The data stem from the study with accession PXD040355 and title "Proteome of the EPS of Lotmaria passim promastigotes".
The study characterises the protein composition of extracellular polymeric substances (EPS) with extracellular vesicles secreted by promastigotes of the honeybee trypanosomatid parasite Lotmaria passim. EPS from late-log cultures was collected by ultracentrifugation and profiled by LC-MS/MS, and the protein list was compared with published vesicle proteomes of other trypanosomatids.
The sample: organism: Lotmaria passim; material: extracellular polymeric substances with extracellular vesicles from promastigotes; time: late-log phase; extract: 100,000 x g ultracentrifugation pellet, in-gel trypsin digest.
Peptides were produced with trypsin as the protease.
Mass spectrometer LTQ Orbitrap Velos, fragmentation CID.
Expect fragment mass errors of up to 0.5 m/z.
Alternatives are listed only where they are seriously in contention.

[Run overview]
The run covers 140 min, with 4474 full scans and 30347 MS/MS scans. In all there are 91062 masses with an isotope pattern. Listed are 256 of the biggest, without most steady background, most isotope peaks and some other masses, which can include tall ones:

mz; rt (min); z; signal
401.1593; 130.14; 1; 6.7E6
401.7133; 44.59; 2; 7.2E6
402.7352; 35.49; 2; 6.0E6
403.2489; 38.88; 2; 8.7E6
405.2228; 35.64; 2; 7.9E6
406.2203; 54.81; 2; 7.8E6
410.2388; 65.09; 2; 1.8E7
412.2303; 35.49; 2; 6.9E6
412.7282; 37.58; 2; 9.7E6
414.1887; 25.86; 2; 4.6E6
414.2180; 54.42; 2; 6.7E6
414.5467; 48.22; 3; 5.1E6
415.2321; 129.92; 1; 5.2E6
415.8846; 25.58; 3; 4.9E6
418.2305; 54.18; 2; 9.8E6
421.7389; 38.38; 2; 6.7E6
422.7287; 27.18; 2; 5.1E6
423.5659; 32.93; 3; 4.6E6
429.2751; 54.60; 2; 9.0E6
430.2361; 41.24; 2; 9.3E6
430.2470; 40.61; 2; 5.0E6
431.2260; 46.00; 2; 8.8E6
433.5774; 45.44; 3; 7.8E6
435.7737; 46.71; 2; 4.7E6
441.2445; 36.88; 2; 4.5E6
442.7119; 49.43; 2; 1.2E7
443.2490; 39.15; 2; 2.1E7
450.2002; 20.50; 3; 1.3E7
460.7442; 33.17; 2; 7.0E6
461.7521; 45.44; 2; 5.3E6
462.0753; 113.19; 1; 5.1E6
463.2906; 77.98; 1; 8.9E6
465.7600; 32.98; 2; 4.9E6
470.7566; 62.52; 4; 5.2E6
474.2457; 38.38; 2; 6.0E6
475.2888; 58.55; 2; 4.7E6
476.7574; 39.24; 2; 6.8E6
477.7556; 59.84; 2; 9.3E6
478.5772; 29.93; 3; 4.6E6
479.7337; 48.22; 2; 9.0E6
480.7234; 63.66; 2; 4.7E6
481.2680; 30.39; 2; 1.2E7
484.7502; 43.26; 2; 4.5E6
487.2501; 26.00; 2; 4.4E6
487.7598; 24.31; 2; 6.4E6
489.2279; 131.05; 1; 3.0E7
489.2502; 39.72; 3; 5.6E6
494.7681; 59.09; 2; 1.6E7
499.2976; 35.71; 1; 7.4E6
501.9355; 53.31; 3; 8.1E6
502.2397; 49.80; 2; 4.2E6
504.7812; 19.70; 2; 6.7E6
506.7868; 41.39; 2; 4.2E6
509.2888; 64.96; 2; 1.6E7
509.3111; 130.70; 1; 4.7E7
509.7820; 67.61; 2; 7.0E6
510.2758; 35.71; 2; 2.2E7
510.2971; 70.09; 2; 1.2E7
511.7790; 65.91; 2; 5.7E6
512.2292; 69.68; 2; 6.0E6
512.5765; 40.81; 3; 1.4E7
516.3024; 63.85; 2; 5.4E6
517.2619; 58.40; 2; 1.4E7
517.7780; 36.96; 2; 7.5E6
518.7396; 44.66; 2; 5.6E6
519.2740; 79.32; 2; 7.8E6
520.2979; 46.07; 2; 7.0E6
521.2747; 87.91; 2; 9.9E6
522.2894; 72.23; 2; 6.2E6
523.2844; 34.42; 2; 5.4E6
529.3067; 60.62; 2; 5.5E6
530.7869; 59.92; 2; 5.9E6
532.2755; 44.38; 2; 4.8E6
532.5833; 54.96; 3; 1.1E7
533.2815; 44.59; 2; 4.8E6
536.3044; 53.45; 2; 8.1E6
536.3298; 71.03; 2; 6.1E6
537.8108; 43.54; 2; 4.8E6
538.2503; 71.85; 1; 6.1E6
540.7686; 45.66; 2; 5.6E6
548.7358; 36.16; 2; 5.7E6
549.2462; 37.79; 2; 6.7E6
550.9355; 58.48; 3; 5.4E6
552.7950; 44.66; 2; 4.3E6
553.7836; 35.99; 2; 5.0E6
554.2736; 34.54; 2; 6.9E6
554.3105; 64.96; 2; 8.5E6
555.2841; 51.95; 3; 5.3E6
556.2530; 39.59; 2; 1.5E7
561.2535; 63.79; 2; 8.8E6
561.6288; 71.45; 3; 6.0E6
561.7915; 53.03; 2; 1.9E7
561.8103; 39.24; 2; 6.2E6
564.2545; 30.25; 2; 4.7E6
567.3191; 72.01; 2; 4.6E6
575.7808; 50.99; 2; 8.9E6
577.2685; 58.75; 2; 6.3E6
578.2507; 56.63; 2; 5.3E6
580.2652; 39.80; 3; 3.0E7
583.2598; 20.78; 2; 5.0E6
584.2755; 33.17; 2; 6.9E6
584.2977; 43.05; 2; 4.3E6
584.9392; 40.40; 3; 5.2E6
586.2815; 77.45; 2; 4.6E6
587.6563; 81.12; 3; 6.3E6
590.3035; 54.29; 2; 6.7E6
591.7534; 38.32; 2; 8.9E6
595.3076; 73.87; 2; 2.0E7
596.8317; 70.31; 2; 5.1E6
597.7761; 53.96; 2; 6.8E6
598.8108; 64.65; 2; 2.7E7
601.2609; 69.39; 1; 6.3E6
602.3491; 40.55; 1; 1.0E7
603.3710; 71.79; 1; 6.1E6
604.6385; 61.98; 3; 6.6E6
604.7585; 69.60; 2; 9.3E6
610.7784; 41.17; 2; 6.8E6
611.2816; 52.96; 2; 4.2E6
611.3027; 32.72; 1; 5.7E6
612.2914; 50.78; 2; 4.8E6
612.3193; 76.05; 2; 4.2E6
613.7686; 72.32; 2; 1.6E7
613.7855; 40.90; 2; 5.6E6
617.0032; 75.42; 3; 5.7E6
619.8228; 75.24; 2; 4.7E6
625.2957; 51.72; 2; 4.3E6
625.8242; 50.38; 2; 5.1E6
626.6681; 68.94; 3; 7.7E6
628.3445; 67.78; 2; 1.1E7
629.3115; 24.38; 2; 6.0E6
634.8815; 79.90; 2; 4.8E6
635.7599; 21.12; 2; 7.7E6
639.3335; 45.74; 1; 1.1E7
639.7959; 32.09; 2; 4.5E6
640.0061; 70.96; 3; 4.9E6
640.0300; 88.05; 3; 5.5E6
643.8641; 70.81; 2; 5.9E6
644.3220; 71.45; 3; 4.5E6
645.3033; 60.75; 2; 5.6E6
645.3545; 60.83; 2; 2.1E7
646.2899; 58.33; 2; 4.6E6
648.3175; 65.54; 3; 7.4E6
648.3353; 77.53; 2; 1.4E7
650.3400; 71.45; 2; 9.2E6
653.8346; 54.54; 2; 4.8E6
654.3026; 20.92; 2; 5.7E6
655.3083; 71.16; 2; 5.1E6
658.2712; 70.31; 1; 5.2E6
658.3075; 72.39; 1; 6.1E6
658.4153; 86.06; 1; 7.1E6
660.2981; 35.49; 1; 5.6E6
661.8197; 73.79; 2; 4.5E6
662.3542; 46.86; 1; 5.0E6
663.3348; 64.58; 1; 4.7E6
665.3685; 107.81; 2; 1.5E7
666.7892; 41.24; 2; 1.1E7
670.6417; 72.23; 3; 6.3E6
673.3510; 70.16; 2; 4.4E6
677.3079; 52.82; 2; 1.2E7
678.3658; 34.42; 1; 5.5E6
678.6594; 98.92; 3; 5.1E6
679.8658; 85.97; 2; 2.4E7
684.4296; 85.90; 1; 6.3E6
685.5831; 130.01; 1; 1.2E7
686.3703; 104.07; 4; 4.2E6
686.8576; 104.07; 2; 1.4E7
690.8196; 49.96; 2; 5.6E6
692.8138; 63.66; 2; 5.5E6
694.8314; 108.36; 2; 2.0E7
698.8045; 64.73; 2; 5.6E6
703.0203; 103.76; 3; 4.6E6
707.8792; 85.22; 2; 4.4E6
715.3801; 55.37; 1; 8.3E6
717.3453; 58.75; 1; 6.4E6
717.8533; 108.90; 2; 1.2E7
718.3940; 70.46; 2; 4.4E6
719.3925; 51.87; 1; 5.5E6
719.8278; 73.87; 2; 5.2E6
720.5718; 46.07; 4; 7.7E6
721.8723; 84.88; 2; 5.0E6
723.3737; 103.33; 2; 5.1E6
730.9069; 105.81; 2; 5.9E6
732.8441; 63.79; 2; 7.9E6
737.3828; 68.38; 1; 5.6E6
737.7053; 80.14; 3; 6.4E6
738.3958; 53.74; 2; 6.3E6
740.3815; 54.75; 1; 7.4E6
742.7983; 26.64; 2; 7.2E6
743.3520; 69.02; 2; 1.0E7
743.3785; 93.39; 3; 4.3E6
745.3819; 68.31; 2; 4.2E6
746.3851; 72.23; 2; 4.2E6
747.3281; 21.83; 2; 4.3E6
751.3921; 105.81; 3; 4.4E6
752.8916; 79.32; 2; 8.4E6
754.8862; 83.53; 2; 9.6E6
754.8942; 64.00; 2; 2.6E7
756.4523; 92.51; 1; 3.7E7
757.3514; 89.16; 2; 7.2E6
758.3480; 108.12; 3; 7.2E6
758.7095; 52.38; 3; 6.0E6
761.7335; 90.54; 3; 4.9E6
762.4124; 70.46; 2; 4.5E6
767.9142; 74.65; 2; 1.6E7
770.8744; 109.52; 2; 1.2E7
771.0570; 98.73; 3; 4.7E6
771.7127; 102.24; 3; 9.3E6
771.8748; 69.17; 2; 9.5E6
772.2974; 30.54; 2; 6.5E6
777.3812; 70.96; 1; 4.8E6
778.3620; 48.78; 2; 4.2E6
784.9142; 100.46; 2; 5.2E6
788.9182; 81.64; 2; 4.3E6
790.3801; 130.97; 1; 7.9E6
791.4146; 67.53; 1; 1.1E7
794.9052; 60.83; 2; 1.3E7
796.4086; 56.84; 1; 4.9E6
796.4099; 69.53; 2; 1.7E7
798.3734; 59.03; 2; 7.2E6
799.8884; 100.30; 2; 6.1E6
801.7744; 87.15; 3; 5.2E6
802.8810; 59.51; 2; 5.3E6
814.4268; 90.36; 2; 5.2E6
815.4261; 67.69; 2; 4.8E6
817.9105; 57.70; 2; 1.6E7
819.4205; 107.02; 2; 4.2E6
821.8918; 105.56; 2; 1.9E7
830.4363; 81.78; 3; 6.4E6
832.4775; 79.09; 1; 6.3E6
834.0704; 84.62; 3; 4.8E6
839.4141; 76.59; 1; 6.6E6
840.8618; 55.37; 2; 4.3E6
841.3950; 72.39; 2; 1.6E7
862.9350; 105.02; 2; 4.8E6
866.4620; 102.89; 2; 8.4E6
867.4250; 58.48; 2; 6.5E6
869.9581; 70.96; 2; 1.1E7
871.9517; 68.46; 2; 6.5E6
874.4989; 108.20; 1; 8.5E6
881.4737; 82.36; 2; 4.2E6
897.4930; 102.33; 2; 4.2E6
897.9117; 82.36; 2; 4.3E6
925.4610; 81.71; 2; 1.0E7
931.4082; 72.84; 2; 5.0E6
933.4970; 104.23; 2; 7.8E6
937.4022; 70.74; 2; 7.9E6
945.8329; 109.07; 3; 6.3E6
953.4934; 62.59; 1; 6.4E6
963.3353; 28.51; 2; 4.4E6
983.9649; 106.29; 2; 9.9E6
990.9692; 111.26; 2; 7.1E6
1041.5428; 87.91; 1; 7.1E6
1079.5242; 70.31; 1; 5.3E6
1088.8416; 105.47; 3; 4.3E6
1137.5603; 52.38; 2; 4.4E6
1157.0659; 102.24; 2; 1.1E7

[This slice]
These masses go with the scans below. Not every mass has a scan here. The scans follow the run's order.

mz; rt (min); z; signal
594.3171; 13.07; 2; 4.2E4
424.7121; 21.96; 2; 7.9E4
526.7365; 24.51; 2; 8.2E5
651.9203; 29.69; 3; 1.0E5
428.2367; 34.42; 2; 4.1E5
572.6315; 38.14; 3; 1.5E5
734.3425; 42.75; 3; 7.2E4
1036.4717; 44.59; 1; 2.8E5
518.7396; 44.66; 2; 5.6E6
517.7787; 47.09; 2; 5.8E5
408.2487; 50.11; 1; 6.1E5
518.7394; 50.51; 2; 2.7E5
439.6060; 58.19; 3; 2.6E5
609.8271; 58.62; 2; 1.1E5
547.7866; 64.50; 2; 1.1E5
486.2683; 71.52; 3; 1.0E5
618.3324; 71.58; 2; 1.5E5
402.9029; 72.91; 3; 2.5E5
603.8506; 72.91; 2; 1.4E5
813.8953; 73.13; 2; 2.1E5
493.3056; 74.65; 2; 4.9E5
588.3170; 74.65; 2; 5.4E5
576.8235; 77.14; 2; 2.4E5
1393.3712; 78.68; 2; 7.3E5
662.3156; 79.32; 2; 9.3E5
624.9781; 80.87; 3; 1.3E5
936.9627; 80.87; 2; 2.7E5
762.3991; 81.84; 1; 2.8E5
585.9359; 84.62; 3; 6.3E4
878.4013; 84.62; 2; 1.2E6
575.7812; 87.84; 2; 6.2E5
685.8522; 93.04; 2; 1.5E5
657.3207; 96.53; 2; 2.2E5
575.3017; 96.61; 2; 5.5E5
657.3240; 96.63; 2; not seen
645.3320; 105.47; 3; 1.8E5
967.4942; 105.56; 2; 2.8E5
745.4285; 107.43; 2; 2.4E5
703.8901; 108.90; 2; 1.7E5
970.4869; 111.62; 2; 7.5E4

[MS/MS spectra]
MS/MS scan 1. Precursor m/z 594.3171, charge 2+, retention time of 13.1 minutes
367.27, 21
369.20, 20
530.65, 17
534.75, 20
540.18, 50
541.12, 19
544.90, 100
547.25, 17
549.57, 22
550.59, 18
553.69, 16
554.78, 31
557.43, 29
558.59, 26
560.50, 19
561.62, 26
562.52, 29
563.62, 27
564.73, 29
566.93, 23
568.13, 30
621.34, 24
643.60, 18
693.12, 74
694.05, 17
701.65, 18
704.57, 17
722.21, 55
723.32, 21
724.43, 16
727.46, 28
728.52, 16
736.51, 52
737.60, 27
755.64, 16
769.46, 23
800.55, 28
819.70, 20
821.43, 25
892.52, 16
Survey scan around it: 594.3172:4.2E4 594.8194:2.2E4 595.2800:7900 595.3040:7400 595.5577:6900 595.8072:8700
Assignments:
ion	m/z
y3 +GHR	369.20
y5 +HD	621.34
y6 +T	722.21
y7 +V	821.43
y8 +A	892.52
y10²⁺ +PV	544.90
b4	367.27
b7 +VTH	704.57
y6 isotope	723.32
Best match: VPVAVTHDGHR
Confidence: 99%

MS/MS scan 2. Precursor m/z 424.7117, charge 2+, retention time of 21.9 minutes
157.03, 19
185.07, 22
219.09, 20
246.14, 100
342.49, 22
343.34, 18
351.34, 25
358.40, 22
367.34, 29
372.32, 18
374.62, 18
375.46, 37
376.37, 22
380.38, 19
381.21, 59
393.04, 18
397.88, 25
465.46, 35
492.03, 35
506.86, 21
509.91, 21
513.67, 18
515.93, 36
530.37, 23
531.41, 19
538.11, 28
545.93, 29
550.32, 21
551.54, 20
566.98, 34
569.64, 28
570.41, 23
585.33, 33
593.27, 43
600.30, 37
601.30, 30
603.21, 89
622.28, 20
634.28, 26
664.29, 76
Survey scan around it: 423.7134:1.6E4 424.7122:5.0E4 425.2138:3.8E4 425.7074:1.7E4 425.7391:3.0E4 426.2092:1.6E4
Assignments:
ion	m/z
y2 +VK	246.14
y4 +MD	492.03
y5 +T	593.27
y6 +A	664.29
y7²⁺ +P	381.21
b2 +SP	185.07
b6	603.21
a2	157.03
Best match: SPATMDVK
Confidence: 99%

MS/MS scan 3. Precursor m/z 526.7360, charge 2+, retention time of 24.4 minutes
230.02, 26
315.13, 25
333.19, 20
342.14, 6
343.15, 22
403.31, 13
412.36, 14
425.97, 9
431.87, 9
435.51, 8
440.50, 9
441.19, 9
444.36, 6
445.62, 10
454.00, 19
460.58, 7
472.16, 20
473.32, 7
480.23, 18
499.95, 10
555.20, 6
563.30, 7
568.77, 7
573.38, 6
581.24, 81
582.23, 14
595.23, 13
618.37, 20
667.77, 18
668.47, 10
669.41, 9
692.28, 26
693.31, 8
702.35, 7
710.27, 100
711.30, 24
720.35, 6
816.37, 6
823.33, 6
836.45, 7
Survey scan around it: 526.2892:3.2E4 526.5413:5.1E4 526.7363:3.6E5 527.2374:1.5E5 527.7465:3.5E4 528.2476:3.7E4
Assignments:
ion	m/z
y3 +TGR	333.19
y4 +M(ox)	480.23
y5 +T	581.24
y6 +E	710.27
y7 +L	823.33
y7²⁺	412.36
b3 +DGG	230.02
b4 +L	343.15
b5 +E	472.16
b6 +T	573.38
b7 +M(ox)	720.35
y5-H2O	563.30
y7-H2O²⁺	403.31
y8-H2O²⁺	431.87
b6-H2O	555.20
b7-H2O	702.35
a4 or y3-H2O	315.13
y6-H2O or a7	692.28
b5 isotope	473.32
y5 isotope	582.23
y6 isotope	711.30
Best match: DGGLETM(ox)TGR
Confidence: 99%

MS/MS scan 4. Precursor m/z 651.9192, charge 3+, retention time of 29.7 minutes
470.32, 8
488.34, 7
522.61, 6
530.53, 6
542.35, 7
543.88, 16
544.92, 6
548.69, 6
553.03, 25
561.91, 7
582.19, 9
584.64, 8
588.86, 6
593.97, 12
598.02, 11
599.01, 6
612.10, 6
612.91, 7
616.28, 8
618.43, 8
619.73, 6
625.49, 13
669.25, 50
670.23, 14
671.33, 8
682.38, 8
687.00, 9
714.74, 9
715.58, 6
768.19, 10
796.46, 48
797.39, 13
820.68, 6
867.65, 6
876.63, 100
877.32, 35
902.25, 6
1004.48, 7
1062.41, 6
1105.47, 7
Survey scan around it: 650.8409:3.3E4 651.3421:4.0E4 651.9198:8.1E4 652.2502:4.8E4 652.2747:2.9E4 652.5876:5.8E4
Assignments:
ion	m/z
y4	582.19
y5 +S	669.25
y6 +V	768.19
y11²⁺	714.74
y12²⁺ +Y	796.46
y13²⁺ +C(cam)	876.63
b5	682.38
b9²⁺	593.97
b11²⁺ +VS	687.00
y5 isotope	670.23
Best match: TTC(cam)YRPSC(cam)C(cam)VSSC(cam)C(cam)R
Confidence: 90%

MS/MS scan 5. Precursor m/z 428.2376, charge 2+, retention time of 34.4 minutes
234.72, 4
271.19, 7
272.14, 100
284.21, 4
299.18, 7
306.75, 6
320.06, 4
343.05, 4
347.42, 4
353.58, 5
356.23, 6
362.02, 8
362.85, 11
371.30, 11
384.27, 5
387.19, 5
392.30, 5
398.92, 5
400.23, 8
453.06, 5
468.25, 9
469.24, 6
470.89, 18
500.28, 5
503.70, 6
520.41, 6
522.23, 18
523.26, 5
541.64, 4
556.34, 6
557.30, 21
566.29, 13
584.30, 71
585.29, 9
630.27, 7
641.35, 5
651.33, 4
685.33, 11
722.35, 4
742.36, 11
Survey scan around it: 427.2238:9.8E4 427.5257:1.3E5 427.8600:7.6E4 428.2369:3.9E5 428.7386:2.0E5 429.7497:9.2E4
Assignments:
ion	m/z
y2 +PR	272.14
y3 +D	387.19
y4 +L	500.28
y5 +G	557.30
y7 +GA	685.33
y8 +G	742.36
b4	299.18
b5 +G	356.23
b6 +L	469.24
b7 +D	584.30
y8-H2O²⁺	362.85
b7-H2O	566.29
a4	271.19
a7	556.34
b7 isotope	585.29
Best match: IGGAGLDPR
Confidence: 99%

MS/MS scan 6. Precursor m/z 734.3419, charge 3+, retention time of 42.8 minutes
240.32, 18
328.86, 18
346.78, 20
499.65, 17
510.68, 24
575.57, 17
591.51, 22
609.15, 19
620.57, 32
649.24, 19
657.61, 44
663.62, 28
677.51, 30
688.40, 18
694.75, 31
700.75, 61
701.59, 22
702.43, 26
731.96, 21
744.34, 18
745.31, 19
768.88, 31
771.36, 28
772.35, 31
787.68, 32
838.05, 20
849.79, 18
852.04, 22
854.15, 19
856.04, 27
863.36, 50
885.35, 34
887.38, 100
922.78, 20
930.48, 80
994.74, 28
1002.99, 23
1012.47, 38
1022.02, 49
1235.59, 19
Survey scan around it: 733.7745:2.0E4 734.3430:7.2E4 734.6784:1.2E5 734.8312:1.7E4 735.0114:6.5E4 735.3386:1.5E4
Assignments: nothing assigned
Best match: no reliable match

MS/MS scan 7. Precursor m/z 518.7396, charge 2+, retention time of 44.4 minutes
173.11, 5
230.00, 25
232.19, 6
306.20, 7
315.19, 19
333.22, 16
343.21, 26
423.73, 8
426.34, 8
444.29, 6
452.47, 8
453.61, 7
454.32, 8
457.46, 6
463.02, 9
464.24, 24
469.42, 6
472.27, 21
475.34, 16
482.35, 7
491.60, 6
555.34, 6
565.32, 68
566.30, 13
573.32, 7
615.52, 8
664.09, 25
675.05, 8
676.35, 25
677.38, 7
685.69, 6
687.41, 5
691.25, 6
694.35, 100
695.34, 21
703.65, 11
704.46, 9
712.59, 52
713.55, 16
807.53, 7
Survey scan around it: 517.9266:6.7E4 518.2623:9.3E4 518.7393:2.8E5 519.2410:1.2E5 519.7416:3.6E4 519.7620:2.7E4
Against scan 3, this peptide measures about 15.99 Da lighter. The peaks in common include that scan's b3, b4, b5, b6 and y3. Shifted by that mass: scan 3's y4 to 464.24, y5 to 565.32, y6 to 694.35, y7 to 807.53.
Assignments:
ion	m/z
y2 +GR	232.19
y3 +T	333.22
y4 +M	464.24
y5 +T	565.32
y6 +E	694.35
y7 +L	807.53
b2 +DG	173.11
b3 +G	230.00
b4 +L	343.21
b5 +E	472.27
b6 +T	573.32
y8-H2O²⁺	423.73
y9-H2O²⁺	452.47
b5-H2O	454.32
b6-H2O	555.34
a5	444.29
a4 or y3-H2O	315.19
y6-H2O or a7	676.35
y5 isotope	566.30
y6 isotope	695.34
Best match: DGGLETMTGR
Confidence: 99%

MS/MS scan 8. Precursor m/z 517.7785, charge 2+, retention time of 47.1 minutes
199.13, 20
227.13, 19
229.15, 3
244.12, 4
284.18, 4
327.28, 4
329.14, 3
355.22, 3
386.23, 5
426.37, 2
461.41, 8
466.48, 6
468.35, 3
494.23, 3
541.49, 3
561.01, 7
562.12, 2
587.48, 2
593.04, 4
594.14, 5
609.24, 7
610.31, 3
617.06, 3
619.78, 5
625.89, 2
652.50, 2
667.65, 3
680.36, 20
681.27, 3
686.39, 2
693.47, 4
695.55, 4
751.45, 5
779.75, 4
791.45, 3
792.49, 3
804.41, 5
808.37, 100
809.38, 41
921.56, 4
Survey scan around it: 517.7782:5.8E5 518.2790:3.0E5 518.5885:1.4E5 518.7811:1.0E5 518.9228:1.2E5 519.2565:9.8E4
Assignments:
ion	m/z
y2 +PK	244.12
y4 +SY	494.23
y5 +D	609.24
y6 +A	680.36
y7 +A	751.45
y8 +G	808.37
y9 +L	921.56
y9²⁺	461.41
b2 +LL	227.13
b3 +G	284.18
b4 +A	355.22
b5 +A	426.37
b8 +DSY	791.45
a2	199.13
a4	327.28
y6 isotope	681.27
y8 isotope	809.38
Best match: LLGAADSYPK
Confidence: 99%

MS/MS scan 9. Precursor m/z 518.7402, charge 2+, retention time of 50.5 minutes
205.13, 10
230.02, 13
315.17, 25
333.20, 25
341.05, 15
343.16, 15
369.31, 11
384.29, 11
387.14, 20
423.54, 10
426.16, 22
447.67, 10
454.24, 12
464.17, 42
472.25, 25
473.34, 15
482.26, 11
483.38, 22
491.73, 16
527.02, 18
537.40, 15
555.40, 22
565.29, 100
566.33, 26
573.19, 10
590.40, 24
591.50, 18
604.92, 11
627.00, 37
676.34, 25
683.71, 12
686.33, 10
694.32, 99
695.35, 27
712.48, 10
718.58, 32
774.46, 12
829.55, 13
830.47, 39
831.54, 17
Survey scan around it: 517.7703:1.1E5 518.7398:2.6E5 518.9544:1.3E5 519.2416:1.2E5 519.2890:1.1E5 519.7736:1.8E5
Same precursor as scan 7, but 6 min later. Recurring here: scan 7's b3, b4, b5, b6, y3, y4, y5 and y6.
Assignments:
ion	m/z
y3 +TGR	333.20
y4 +M	464.17
y5 +T	565.29
y6 +E	694.32
b3 +DGG	230.02
b4 +L	343.16
b5 +E	472.25
b6 +T	573.19
b5-H2O	454.24
b7-H2O	686.33
a4 or y3-H2O	315.17
y6-H2O or a7	676.34
y5 isotope	566.33
y6 isotope	695.35
Best match: DGGLETMTGR
Confidence: 99%

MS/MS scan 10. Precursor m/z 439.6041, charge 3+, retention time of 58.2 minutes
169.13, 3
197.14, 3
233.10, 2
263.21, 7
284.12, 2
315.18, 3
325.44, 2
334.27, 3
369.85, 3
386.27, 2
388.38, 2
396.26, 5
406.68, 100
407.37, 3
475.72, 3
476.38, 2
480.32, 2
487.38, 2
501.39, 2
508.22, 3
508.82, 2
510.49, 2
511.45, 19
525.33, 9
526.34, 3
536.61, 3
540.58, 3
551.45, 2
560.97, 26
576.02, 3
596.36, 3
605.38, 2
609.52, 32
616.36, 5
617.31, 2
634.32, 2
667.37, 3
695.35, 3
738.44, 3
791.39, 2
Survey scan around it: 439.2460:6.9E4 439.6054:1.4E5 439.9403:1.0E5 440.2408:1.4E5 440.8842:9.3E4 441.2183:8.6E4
Assignments:
ion	m/z
y5	525.33
y5²⁺	263.21
y6 +A	596.36
y7 +A	667.37
y7²⁺	334.27
y8 +A	738.44
y8²⁺	369.85
y10²⁺ +IV	475.72
y11²⁺ +A	511.45
y12²⁺ +V	560.97
y13²⁺ +P	609.52
y13³⁺	406.68
b2 +VP	197.14
b5 +VAI	480.32
a2	169.13
y5 isotope	526.34
Best match: VPVAIVAAAHAAVK
Confidence: 99%

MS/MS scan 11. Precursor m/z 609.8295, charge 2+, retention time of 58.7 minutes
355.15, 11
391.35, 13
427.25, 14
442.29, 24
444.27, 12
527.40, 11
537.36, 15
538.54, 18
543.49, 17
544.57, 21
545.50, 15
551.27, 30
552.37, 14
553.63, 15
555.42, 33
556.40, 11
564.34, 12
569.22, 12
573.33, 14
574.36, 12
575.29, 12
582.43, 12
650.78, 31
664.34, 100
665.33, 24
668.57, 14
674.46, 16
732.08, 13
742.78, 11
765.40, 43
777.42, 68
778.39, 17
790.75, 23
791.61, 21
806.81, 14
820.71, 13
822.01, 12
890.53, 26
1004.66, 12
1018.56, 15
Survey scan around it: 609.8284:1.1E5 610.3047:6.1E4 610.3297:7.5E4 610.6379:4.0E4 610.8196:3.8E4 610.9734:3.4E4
Assignments:
ion	m/z
y3 +TDR	391.35
y4 +C(cam)	551.27
y5 +I	664.34
y6 +I	777.42
y7 +L	890.53
y9 +GA	1018.56
b5	442.29
b6 +I	555.42
b7 +I	668.57
b6-H2O	537.36
a6	527.40
y4 isotope	552.37
b6 isotope	556.40
y5 isotope	665.33
y6 isotope	778.39
Best match: VTGALIIC(cam)TDR
Confidence: 99%

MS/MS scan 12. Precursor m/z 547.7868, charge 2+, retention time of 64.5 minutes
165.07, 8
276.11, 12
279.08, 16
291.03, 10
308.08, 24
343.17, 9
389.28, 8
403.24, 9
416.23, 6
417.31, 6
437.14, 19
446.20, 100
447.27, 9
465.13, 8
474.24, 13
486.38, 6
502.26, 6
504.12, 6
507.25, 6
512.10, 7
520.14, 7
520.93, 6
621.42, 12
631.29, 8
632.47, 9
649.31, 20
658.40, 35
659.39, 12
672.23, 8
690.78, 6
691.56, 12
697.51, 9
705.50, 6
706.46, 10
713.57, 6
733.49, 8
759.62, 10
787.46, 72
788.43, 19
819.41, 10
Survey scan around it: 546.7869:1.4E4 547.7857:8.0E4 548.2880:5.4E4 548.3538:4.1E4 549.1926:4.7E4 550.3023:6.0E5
Assignments:
ion	m/z
y2 +TR	276.11
y3 +I	389.28
y4 +G	446.20
y6 +LV	658.40
y7 +E	787.46
y8²⁺ +C(cam)	474.24
b2 +FC(cam)	308.08
b3 +E	437.14
b5 +LV	649.31
b7 +GI	819.41
b2-NH3	291.03
b5-H2O	631.29
y4 isotope	447.27
y6 isotope	659.39
y7 isotope	788.43
Best match: FC(cam)ELVGITR
Confidence: 99%

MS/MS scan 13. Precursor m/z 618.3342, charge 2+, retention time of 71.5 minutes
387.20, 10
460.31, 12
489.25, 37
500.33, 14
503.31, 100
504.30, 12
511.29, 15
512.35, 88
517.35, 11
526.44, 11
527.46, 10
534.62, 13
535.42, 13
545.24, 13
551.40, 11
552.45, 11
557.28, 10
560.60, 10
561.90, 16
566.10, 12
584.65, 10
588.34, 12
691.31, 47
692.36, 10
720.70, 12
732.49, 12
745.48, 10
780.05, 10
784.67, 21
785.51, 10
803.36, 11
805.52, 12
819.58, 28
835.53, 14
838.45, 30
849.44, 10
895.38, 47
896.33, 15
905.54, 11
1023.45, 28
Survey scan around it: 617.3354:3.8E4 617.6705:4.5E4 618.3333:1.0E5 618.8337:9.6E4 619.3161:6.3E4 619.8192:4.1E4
Assignments:
ion	m/z
y4	489.25
y6 +AM	691.31
y7 +F	838.45
y8 +G	895.38
y9 +Q	1023.45
y9²⁺	512.35
y10²⁺ +V	561.90
b5	545.24
y9-H2O²⁺	503.31
a6	588.34
y6 isotope	692.36
y8 isotope	896.33
Best match: LVQGFAMNLSR
Confidence: 99%

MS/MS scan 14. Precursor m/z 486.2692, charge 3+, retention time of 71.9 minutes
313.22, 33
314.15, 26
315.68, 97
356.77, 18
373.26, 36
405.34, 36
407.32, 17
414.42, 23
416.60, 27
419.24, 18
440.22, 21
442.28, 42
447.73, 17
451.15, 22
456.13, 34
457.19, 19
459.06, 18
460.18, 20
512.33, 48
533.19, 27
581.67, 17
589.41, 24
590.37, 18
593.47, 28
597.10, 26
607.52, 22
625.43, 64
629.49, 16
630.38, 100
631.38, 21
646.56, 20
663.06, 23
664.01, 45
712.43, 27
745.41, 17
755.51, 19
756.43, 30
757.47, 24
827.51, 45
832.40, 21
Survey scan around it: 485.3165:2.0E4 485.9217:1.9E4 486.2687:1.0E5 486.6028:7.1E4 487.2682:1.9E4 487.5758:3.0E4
Assignments:
ion	m/z
y3 +FPR	419.24
y4 +N	533.19
y5 +P	630.38
y5²⁺	315.68
y6 +D	745.41
y6²⁺	373.26
y7 +S	832.40
b4	512.33
b5 +L	625.43
b5²⁺	313.22
b6 +S	712.43
b6²⁺	356.77
b7 +D	827.51
b7²⁺	414.42
b10²⁺ +PNF	593.47
b7-H2O²⁺	405.34
y5 isotope	631.38
Best match: RLEILSDPNFPR
Confidence: 99%

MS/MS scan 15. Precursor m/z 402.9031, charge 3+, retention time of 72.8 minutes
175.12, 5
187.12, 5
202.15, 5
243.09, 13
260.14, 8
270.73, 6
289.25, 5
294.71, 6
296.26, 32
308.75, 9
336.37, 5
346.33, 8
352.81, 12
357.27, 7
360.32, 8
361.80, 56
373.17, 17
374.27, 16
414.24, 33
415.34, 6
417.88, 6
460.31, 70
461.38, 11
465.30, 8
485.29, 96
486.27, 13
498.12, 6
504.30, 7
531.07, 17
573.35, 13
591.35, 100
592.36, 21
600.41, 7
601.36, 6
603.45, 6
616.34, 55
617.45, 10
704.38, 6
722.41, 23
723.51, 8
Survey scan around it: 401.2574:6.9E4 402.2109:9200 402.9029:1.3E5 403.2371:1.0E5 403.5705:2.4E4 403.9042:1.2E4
Assignments:
ion	m/z
y2 +LK	260.14
y3 +L	373.17
y3²⁺	187.12
y4 +S	460.31
y5 +M	591.35
y5²⁺	296.26
y6 +M	722.41
y6²⁺	361.80
b4	414.24
b5 +A	485.29
b6 +M	616.34
b6²⁺	308.75
b8²⁺ +MS	417.88
y5-H2O	573.35
y6-H2O	704.38
y6-H2O²⁺	352.81
b9-H2O²⁺	465.30
b5²⁺ or y2-NH3	243.09
b10²⁺ or y10-H2O²⁺	531.07
b4 isotope	415.34
y4 isotope	461.38
b5 isotope	486.27
y5 isotope	592.36
b6 isotope	617.45
y6 isotope	723.51
Best match: KSVVAMMSLLK
Confidence: 99%

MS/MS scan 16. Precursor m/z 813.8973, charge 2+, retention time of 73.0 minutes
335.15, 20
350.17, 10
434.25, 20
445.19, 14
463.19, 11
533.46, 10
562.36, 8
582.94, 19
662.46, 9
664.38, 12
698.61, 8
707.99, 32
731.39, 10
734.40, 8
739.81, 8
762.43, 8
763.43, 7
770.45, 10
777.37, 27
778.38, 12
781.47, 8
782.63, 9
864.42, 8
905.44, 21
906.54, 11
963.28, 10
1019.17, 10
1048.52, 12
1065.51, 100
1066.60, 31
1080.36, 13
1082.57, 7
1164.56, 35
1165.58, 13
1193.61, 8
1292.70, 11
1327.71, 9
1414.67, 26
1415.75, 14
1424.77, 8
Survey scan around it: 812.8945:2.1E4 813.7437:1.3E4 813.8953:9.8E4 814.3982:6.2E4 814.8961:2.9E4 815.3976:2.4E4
Assignments:
ion	m/z
y3 +MGK	335.15
y4 +V	434.25
y6 +DI	662.46
y7 +D	777.37
y8 +Q	905.44
y9 +C(cam)	1065.51
y9²⁺	533.46
y10 +V	1164.56
y10²⁺	582.94
y11 +Y	1327.71
y11²⁺	664.38
y12 +S	1414.67
y12²⁺	707.99
b4	463.19
b5 +V	562.36
b9	1080.36
b10 +I	1193.61
b11 +V	1292.70
y9-NH3	1048.52
b4-H2O	445.19
y7 isotope	778.38
y8 isotope	906.54
y9 isotope	1066.60
y10 isotope	1165.58
y12 isotope	1415.75
Best match: LVSYVC(cam)QDDIVMGK
Confidence: 99%

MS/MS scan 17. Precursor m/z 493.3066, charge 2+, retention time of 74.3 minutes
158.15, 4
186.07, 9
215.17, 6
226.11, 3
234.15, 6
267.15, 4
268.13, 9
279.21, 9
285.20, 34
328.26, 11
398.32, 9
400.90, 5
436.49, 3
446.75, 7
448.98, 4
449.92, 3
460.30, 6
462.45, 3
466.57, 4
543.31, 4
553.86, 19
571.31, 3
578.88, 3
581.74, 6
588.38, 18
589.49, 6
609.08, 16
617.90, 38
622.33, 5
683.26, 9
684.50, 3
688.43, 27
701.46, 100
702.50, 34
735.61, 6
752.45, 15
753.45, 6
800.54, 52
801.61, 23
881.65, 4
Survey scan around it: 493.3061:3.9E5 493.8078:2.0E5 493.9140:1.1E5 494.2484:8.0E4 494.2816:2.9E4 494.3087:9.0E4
Assignments:
ion	m/z
y2 +SK	234.15
y4 +LL	460.30
y5 +Q	588.38
y6 +L	701.46
y7 +V	800.54
y7²⁺	400.90
y8²⁺ +A	436.49
b2 +NA	186.07
b3 +V	285.20
b4 +L	398.32
b7 +QLL	752.45
y5-NH3	571.31
b3-H2O	267.15
b3-NH3	268.13
b6-NH3	622.33
a2	158.15
y5 isotope	589.49
y6 isotope	702.50
b7 isotope	753.45
y7 isotope	801.61
Best match: NAVLQLLSK
Confidence: 99%

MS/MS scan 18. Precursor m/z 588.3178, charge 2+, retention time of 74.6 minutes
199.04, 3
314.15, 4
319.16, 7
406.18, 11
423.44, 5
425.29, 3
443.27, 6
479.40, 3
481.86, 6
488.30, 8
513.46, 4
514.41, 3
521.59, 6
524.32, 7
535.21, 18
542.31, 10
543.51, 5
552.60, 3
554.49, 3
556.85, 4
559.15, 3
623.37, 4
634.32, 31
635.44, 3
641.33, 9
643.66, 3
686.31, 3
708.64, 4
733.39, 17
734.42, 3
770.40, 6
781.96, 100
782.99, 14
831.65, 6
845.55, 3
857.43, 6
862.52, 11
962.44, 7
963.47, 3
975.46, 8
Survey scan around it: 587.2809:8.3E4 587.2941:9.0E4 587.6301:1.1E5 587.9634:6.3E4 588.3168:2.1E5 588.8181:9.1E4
Assignments:
ion	m/z
y3 +GSR	319.16
y4 +S	406.18
y5 +E	535.21
y6 +V	634.32
y7 +V	733.39
y8 +E	862.52
y9 +L	975.46
y9²⁺	488.30
b3 +SLL	314.15
b4 +E	443.27
b5 +V	542.31
b6 +V	641.33
b7 +E	770.40
b8 +S	857.43
b4-H2O	425.29
b5-H2O	524.32
b6-H2O	623.37
b5 isotope	543.51
y6 isotope	635.44
y7 isotope	734.42
Best match: SLLEVVESGSR
Confidence: 99%

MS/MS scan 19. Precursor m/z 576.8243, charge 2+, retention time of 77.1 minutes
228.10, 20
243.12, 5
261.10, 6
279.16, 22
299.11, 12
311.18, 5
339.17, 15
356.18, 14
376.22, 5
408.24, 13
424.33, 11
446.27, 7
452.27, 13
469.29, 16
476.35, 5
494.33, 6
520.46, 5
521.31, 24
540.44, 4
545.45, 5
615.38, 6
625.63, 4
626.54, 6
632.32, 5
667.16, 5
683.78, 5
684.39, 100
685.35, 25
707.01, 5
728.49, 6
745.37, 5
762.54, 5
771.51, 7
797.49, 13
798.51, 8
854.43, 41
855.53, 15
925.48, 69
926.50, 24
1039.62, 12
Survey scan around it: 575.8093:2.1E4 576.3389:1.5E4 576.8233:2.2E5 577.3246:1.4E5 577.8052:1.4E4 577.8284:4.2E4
Assignments:
ion	m/z
y2 +NK	261.10
y3 +F	408.24
y4 +I	521.31
y5 +Y	684.39
y6 +I	797.49
y7 +G	854.43
y8 +A	925.48
y9 +N	1039.62
y9²⁺	520.46
b2 +IN	228.10
b3 +A	299.11
b4 +G	356.18
b5 +I	469.29
b6 +Y	632.32
b7 +I	745.37
y2-H2O	243.12
b4-NH3	339.17
b5-NH3	452.27
b6-NH3	615.38
b7-NH3	728.49
y5 isotope	685.35
y6 isotope	798.51
y7 isotope	855.53
y8 isotope	926.50
Best match: INAGIYIFNK
Confidence: 99%

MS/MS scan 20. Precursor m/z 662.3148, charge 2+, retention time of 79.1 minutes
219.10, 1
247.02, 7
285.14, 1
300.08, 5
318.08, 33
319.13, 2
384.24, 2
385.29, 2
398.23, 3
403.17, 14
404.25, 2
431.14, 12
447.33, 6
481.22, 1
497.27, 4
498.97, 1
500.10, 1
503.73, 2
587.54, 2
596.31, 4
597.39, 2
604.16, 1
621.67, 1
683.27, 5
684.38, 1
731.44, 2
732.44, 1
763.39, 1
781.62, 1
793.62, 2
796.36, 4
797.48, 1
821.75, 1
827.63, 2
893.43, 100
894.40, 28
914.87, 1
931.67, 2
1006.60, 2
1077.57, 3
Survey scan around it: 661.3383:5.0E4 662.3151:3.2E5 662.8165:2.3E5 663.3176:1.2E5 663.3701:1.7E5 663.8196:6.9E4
Assignments:
ion	m/z
y4	596.31
y5 +S	683.27
y6 +L	796.36
y7 +P	893.43
y7²⁺	447.33
y8 +L	1006.60
y9 +A	1077.57
b2 +MD	247.02
b3 +A	318.08
b4 +L	431.14
b3-H2O	300.08
a2	219.10
a4	403.17
y4 isotope	597.39
y5 isotope	684.38
y6 isotope	797.48
y7 isotope	894.40
Best match: MDALPLSEEYR
Confidence: 99%

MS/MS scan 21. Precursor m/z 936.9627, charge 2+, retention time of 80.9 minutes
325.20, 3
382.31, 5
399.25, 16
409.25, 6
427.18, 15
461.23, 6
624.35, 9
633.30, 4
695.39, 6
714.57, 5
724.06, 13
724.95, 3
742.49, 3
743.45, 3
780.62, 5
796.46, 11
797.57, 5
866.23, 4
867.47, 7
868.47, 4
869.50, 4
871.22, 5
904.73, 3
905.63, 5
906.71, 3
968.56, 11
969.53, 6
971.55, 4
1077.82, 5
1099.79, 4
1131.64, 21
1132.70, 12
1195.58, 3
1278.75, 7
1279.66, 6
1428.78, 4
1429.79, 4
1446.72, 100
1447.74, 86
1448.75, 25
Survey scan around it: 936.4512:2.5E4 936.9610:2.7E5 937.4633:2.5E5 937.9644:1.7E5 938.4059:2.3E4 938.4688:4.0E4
Assignments:
ion	m/z
y4	461.23
y5 +Y	624.35
y6 +A	695.39
y7 +T	796.46
y8 +A	867.47
y9 +T	968.56
y10 +Y	1131.64
y11 +F	1278.75
y13 +PA	1446.72
y13²⁺	724.06
y14²⁺ +I	780.62
b6	427.18
b9 +PAF	742.49
b10 +Y	905.63
y13-H2O	1428.78
y13-NH3	1429.79
b6-H2O	409.25
a6	399.25
y7 isotope	797.57
y8 isotope	868.47
b10 isotope	906.71
y9 isotope	969.53
y10 isotope	1132.70
y11 isotope	1279.66
y13 isotope	1447.74
Best match: AGGAGIPAFYTATAYGTQR
Confidence: 99%

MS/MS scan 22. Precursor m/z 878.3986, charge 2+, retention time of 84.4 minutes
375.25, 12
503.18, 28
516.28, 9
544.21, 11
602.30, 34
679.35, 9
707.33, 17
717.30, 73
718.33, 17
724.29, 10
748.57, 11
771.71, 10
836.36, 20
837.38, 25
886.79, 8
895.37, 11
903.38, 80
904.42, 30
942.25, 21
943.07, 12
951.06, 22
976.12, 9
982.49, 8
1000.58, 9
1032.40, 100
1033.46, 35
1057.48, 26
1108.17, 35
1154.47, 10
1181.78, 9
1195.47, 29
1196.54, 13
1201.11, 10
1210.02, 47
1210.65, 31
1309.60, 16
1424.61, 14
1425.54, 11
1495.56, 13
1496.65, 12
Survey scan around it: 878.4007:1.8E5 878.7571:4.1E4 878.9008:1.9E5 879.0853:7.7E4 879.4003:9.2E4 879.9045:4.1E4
Assignments:
ion	m/z
y3 +EAR	375.25
y4 +Q	503.18
y5 +V	602.30
y6 +D	717.30
y7 +W	903.38
y8 +E	1032.40
y9 +Y	1195.47
y10 +N	1309.60
y11 +D	1424.61
y12 +A	1495.56
y12²⁺	748.57
b6	724.29
b9 +EWD	1154.47
b5-NH3	544.21
b6-NH3	707.33
b7-NH3	836.36
y6 isotope	718.33
y7 isotope	904.42
y8 isotope	1033.46
y9 isotope	1196.54
y11 isotope	1425.54
y12 isotope	1496.65
Best match: FLADNYEWDVQEAR
Confidence: 99%

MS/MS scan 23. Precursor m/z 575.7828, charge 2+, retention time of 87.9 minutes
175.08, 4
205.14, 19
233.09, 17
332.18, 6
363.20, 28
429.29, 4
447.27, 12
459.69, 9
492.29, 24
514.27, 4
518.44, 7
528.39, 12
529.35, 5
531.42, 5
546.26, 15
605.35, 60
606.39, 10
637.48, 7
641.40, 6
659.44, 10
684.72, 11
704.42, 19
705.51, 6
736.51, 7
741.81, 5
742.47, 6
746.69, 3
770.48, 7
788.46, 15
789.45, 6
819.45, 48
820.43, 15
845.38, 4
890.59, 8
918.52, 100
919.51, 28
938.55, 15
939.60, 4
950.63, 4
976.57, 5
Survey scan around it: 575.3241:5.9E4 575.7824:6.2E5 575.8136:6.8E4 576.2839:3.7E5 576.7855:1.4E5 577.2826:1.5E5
Assignments:
ion	m/z
y1 +R	175.08
y3 +GM	363.20
y4 +E	492.29
y5 +L	605.35
y6 +V	704.42
y7 +D	819.45
y8 +V	918.52
y8²⁺	459.69
b2 +TM	233.09
b3 +V	332.18
b4 +D	447.27
b5 +V	546.26
b6 +L	659.44
b7 +E	788.46
b8 +G	845.38
b9 +M	976.57
b4-H2O	429.29
b5-H2O	528.39
b6-H2O	641.40
b7-H2O	770.48
a2	205.14
b5-H2O isotope	529.35
y5 isotope	606.39
y6 isotope	705.51
b7 isotope	789.45
y7 isotope	820.43
y8 isotope	919.51
Best match: TMVDVLEGMR
Confidence: 99%

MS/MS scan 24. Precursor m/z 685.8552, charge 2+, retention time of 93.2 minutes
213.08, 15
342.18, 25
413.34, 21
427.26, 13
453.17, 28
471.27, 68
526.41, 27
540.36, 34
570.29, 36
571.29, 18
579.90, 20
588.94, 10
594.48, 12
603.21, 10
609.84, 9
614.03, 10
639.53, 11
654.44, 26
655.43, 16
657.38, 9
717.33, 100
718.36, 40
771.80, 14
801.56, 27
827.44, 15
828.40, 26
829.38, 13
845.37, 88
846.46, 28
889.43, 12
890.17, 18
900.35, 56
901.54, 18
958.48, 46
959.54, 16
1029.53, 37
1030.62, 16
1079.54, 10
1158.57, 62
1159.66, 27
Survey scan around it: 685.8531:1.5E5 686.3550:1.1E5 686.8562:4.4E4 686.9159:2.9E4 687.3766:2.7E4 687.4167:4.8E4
Assignments:
ion	m/z
y2 +HG	213.08
y4 +EE	471.27
y5 +V	570.29
y6 +F	717.33
y7 +Q	845.37
y8 +L	958.48
y9 +A	1029.53
y10 +E	1158.57
y10²⁺	579.90
b4	413.34
b5 +L	526.41
b6 +Q	654.44
b7 +F	801.56
y4-H2O	453.17
y7-H2O	827.44
y7-NH3	828.40
y3 or b3	342.18
y5 isotope	571.29
y6 isotope	718.36
y7-NH3 isotope	829.38
y7 isotope	846.46
y8 isotope	959.54
y9 isotope	1030.62
y10 isotope	1159.66
Best match: LVEALQFVEEHG
Confidence: 99%

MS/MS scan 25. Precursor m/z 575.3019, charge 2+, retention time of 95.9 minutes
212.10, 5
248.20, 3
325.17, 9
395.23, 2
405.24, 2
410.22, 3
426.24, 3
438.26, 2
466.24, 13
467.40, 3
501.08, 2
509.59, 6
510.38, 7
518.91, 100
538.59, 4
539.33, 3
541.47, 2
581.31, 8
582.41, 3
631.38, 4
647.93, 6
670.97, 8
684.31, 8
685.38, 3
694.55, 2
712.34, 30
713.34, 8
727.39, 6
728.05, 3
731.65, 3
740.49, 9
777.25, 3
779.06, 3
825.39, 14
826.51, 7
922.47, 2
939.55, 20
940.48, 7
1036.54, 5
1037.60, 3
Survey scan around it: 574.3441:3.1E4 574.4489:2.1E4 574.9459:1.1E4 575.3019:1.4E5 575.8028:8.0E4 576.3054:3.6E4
Assignments:
ion	m/z
y2 +TK	248.20
y3 +F	395.23
y4 +A	466.24
y5 +D	581.31
y6 +M	712.34
y7 +L	825.39
y8 +N	939.55
y9 +P	1036.54
y9²⁺	518.91
b3 +LPN	325.17
b4 +L	438.26
b6 +MD	684.31
y8-NH3	922.47
a4	410.22
a7	727.39
y4 isotope	467.40
y5 isotope	582.41
b6 isotope	685.38
y6 isotope	713.34
y7 isotope	826.51
y8 isotope	940.48
y9 isotope	1037.60
Best match: LPNLMDAFTK
Confidence: 99%

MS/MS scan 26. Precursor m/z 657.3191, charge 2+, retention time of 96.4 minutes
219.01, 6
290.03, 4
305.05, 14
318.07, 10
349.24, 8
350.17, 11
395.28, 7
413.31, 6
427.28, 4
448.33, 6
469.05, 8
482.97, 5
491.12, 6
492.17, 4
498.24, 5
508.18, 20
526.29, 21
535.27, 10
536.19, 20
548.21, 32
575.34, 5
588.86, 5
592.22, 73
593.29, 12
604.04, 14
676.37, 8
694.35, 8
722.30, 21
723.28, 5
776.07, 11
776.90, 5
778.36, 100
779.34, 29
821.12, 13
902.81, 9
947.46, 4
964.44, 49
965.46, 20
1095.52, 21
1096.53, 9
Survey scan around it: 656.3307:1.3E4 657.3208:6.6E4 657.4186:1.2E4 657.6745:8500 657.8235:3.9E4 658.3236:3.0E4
Assignments:
ion	m/z
y3 +TTK	349.24
y4 +V	448.33
y5 +S	535.27
y6 +G	592.22
y7 +W	778.36
y8 +W	964.44
y8²⁺	482.97
y9 +M	1095.52
y9²⁺	548.21
b2 +FA	219.01
b3 +M	350.17
b4 +W	536.19
b5 +W	722.30
b6 +G	779.34
b8 +SV	965.46
a4	508.18
a5	694.35
y6 isotope	593.29
b5 isotope	723.28
y9 isotope	1096.53
Best match: FAMWWGSVTTK
Confidence: 99%

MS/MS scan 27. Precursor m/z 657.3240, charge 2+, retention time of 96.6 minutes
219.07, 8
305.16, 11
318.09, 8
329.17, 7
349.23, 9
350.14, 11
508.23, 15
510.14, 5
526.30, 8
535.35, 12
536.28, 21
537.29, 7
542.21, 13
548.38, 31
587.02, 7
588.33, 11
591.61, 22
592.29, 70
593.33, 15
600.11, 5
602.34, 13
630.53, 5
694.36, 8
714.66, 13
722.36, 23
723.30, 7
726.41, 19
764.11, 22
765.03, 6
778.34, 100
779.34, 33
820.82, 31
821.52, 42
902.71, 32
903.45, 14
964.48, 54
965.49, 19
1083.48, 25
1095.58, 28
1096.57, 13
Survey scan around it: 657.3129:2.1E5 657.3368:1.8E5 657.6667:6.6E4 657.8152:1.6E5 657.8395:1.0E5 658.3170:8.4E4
The same precursor as scan 26 and at about the same time. The peaks in common include that scan's b8, y3, y5, y6, y7, y8, y9 and y9²⁺.
Assignments:
ion	m/z
y3 +TTK	349.23
y5 +SV	535.35
y6 +G	592.29
y7 +W	778.34
y8 +W	964.48
y9 +M	1095.58
y9²⁺	548.38
b2 +FA	219.07
b3 +M	350.14
b4 +W	536.28
b5 +W	722.36
b8 +GSV	965.49
a4	508.23
a5	694.36
b4 isotope	537.29
y6 isotope	593.33
b5 isotope	723.30
y9 isotope	1096.57
Best match: FAMWWGSVTTK
Confidence: 99%

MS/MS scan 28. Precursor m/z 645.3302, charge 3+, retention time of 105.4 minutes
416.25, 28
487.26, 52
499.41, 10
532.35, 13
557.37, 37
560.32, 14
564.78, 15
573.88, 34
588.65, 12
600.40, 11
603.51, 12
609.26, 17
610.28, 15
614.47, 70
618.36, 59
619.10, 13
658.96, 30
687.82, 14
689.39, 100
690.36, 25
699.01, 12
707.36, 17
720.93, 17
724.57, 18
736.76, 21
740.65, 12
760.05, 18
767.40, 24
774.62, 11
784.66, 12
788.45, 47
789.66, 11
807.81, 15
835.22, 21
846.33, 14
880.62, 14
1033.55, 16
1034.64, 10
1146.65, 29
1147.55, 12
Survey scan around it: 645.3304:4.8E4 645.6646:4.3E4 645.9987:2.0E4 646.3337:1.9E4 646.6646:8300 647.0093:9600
Assignments:
ion	m/z
y3 +QLR	416.25
y4 +A	487.26
y5 +M	618.36
y6 +A	689.39
y7 +V	788.45
y11²⁺	614.47
y12²⁺ +F	687.82
b7	560.32
b8 +F	707.36
b11 +PND	1033.55
b12 +I	1146.65
b12²⁺	573.88
b14²⁺ +VA	658.96
b15²⁺ +M	724.57
b16²⁺ +A	760.05
b18²⁺ +QL	880.62
b12-H2O²⁺	564.78
y6 isotope	690.36
b11 isotope	1034.64
b12 isotope	1147.55
Best match: SGVSAGTFPNDIVAMAQLR
Confidence: 99%

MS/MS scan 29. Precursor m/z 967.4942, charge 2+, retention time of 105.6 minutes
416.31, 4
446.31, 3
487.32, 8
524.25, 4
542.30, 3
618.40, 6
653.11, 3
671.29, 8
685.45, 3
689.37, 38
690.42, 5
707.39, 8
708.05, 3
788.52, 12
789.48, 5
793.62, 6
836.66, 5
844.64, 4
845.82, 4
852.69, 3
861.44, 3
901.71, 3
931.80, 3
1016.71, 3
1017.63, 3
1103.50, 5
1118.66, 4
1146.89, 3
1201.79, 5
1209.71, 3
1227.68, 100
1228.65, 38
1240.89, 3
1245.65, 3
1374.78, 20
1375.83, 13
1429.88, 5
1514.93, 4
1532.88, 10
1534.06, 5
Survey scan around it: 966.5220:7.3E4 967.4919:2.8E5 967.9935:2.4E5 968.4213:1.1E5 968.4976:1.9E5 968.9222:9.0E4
The same neutral mass as scan 28, at another charge and at about the same time. Shared peaks include scan 28's b8, y3, y4, y5 and y7.
Assignments:
ion	m/z
y3 +QLR	416.31
y4 +A	487.32
y5 +M	618.40
y7 +VA	788.52
y8 +I	901.71
y9 +D	1016.71
y11 +PN	1227.68
y12 +F	1374.78
y14 +GT	1532.88
b8	707.39
b13	1245.65
y6-H2O	671.29
y11-H2O	1209.71
y14-H2O	1514.93
b7-H2O	542.30
a12	1118.66
y6 or b8-H2O	689.37
y7 isotope	789.48
y11 isotope	1228.65
y12 isotope	1375.83
y14 isotope	1534.06
Best match: SGVSAGTFPNDIVAMAQLR
Confidence: 99%

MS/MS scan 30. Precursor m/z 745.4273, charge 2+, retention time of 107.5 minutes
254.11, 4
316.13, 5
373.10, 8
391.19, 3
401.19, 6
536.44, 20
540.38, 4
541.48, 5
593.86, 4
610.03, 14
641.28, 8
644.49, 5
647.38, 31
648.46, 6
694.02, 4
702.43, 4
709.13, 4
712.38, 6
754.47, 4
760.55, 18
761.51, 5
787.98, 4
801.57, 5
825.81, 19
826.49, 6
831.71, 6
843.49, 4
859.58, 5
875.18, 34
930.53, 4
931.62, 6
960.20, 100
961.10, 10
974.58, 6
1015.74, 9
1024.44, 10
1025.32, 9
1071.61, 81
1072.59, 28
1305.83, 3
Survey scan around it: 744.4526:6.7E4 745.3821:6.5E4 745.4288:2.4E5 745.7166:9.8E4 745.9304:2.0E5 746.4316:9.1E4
Assignments:
ion	m/z
y5	647.38
y6 +L	760.55
y7 +V	859.58
y8 +D	974.58
y9 +P	1071.61
y9²⁺	536.44
y10²⁺ +F	610.03
y11 +S	1305.83
b8	843.49
y11-H2O²⁺	644.49
b3-H2O	254.11
b4-H2O	401.19
b7-H2O	712.38
b8-NH3	826.49
a4	391.19
a7	702.43
y5 isotope	648.46
y6 isotope	761.51
y9 isotope	1072.59
Best match: LASFPDVLPVYIR
Confidence: 99%

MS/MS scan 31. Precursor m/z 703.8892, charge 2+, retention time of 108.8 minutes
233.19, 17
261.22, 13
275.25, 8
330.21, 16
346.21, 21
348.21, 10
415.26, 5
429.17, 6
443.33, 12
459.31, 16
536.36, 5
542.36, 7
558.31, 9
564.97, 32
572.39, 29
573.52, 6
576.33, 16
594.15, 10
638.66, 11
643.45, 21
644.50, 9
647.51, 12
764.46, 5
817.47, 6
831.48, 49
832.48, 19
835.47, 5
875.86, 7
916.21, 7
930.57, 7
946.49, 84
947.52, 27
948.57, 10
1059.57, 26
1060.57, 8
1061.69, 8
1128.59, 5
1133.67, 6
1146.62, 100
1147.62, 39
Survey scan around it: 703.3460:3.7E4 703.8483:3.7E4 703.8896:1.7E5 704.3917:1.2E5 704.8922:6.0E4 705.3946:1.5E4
Assignments:
ion	m/z
y3 +GAK	275.25
y4 +A	346.21
y5 +I	459.31
y6 +L	572.39
y7 +A	643.45
y9 +MG	831.48
y10 +D	946.49
y11 +L	1059.57
y12 +S	1146.62
y13²⁺ +F	647.51
b2 +IF	261.22
b3 +S	348.21
b5 +LD	576.33
b7 +MG	764.46
b8 +A	835.47
b10 +LI	1061.69
y12-H2O	1128.59
y12-H2O²⁺	564.97
b3-H2O	330.21
b4-H2O	443.33
b5-H2O	558.31
b8-H2O	817.47
b9-H2O	930.57
a2	233.19
y6 isotope	573.52
y7 isotope	644.50
y9 isotope	832.48
y10 isotope	947.52
y11 isotope	1060.57
y12 isotope	1147.62
Best match: IFSLDMGALIAGAK
Confidence: 99%

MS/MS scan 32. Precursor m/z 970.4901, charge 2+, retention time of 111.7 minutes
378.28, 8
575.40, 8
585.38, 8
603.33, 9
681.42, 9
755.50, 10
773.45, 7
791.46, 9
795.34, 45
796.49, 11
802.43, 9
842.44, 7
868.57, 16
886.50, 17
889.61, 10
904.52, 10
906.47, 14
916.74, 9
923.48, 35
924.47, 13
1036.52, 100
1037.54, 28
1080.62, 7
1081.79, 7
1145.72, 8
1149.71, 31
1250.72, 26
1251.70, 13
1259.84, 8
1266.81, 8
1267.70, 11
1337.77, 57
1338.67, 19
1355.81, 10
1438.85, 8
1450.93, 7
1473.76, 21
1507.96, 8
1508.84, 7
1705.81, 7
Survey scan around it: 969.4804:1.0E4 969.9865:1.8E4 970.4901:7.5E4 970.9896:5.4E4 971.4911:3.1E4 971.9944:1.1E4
Assignments:
ion	m/z
y3 +C(cam)AK	378.28
y6 +TMA	681.42
y7 +N	795.34
y8 +Q	923.48
y9 +L	1036.52
y10 +I	1149.71
y11 +T	1250.72
y12 +S	1337.77
y13 +I	1450.93
y14 +G	1507.96
b6	603.33
b8 +ST	791.46
b9 +I	904.52
b11 +LQ	1145.72
b12 +N	1259.84
y8-NH3	906.47
b6-H2O	585.38
b8-H2O	773.45
b9-H2O	886.50
b14-H2O	1473.76
b16-NH3	1705.81
y7 isotope	796.49
y8 isotope	924.47
y9 isotope	1037.54
y11 isotope	1251.70
y12 isotope	1338.67
y14 isotope	1508.84
Best match: LGDFGISTILQNTMAC(cam)AK
Confidence: 99%

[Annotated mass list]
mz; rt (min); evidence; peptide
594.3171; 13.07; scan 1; VPVAVTHDGHR
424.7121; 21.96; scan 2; SPATMDVK
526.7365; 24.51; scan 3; DGGLETM(ox)TGR
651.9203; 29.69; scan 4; TTC(cam)YRPSC(cam)C(cam)VSSC(cam)C(cam)R
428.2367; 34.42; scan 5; IGGAGLDPR
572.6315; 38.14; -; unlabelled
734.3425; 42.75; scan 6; unlabelled
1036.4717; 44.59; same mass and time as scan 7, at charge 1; DGGLETMTGR
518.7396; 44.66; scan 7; DGGLETMTGR
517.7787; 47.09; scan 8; LLGAADSYPK
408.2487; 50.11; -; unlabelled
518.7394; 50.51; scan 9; DGGLETMTGR
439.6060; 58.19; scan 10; VPVAIVAAAHAAVK
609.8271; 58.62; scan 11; VTGALIIC(cam)TDR
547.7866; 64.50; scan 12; FC(cam)ELVGITR
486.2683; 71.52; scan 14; RLEILSDPNFPR
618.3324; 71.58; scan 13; LVQGFAMNLSR
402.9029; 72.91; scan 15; KSVVAMMSLLK
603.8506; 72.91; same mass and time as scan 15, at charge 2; KSVVAMMSLLK
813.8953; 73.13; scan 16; LVSYVC(cam)QDDIVMGK
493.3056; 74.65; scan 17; NAVLQLLSK
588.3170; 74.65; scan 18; SLLEVVESGSR
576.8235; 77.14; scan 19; INAGIYIFNK
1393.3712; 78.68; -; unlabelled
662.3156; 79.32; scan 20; MDALPLSEEYR
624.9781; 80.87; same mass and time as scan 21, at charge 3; AGGAGIPAFYTATAYGTQR
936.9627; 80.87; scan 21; AGGAGIPAFYTATAYGTQR
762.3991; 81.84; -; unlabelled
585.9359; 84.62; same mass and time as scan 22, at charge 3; FLADNYEWDVQEAR
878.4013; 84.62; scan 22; FLADNYEWDVQEAR
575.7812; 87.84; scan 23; TMVDVLEGMR
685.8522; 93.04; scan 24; LVEALQFVEEHG
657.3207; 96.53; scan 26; FAMWWGSVTTK
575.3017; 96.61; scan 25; LPNLMDAFTK
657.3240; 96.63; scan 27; FAMWWGSVTTK
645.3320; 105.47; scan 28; SGVSAGTFPNDIVAMAQLR
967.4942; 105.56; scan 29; SGVSAGTFPNDIVAMAQLR
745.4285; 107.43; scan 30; LASFPDVLPVYIR
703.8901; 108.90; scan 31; IFSLDMGALIAGAK
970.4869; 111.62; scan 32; LGDFGISTILQNTMAC(cam)AK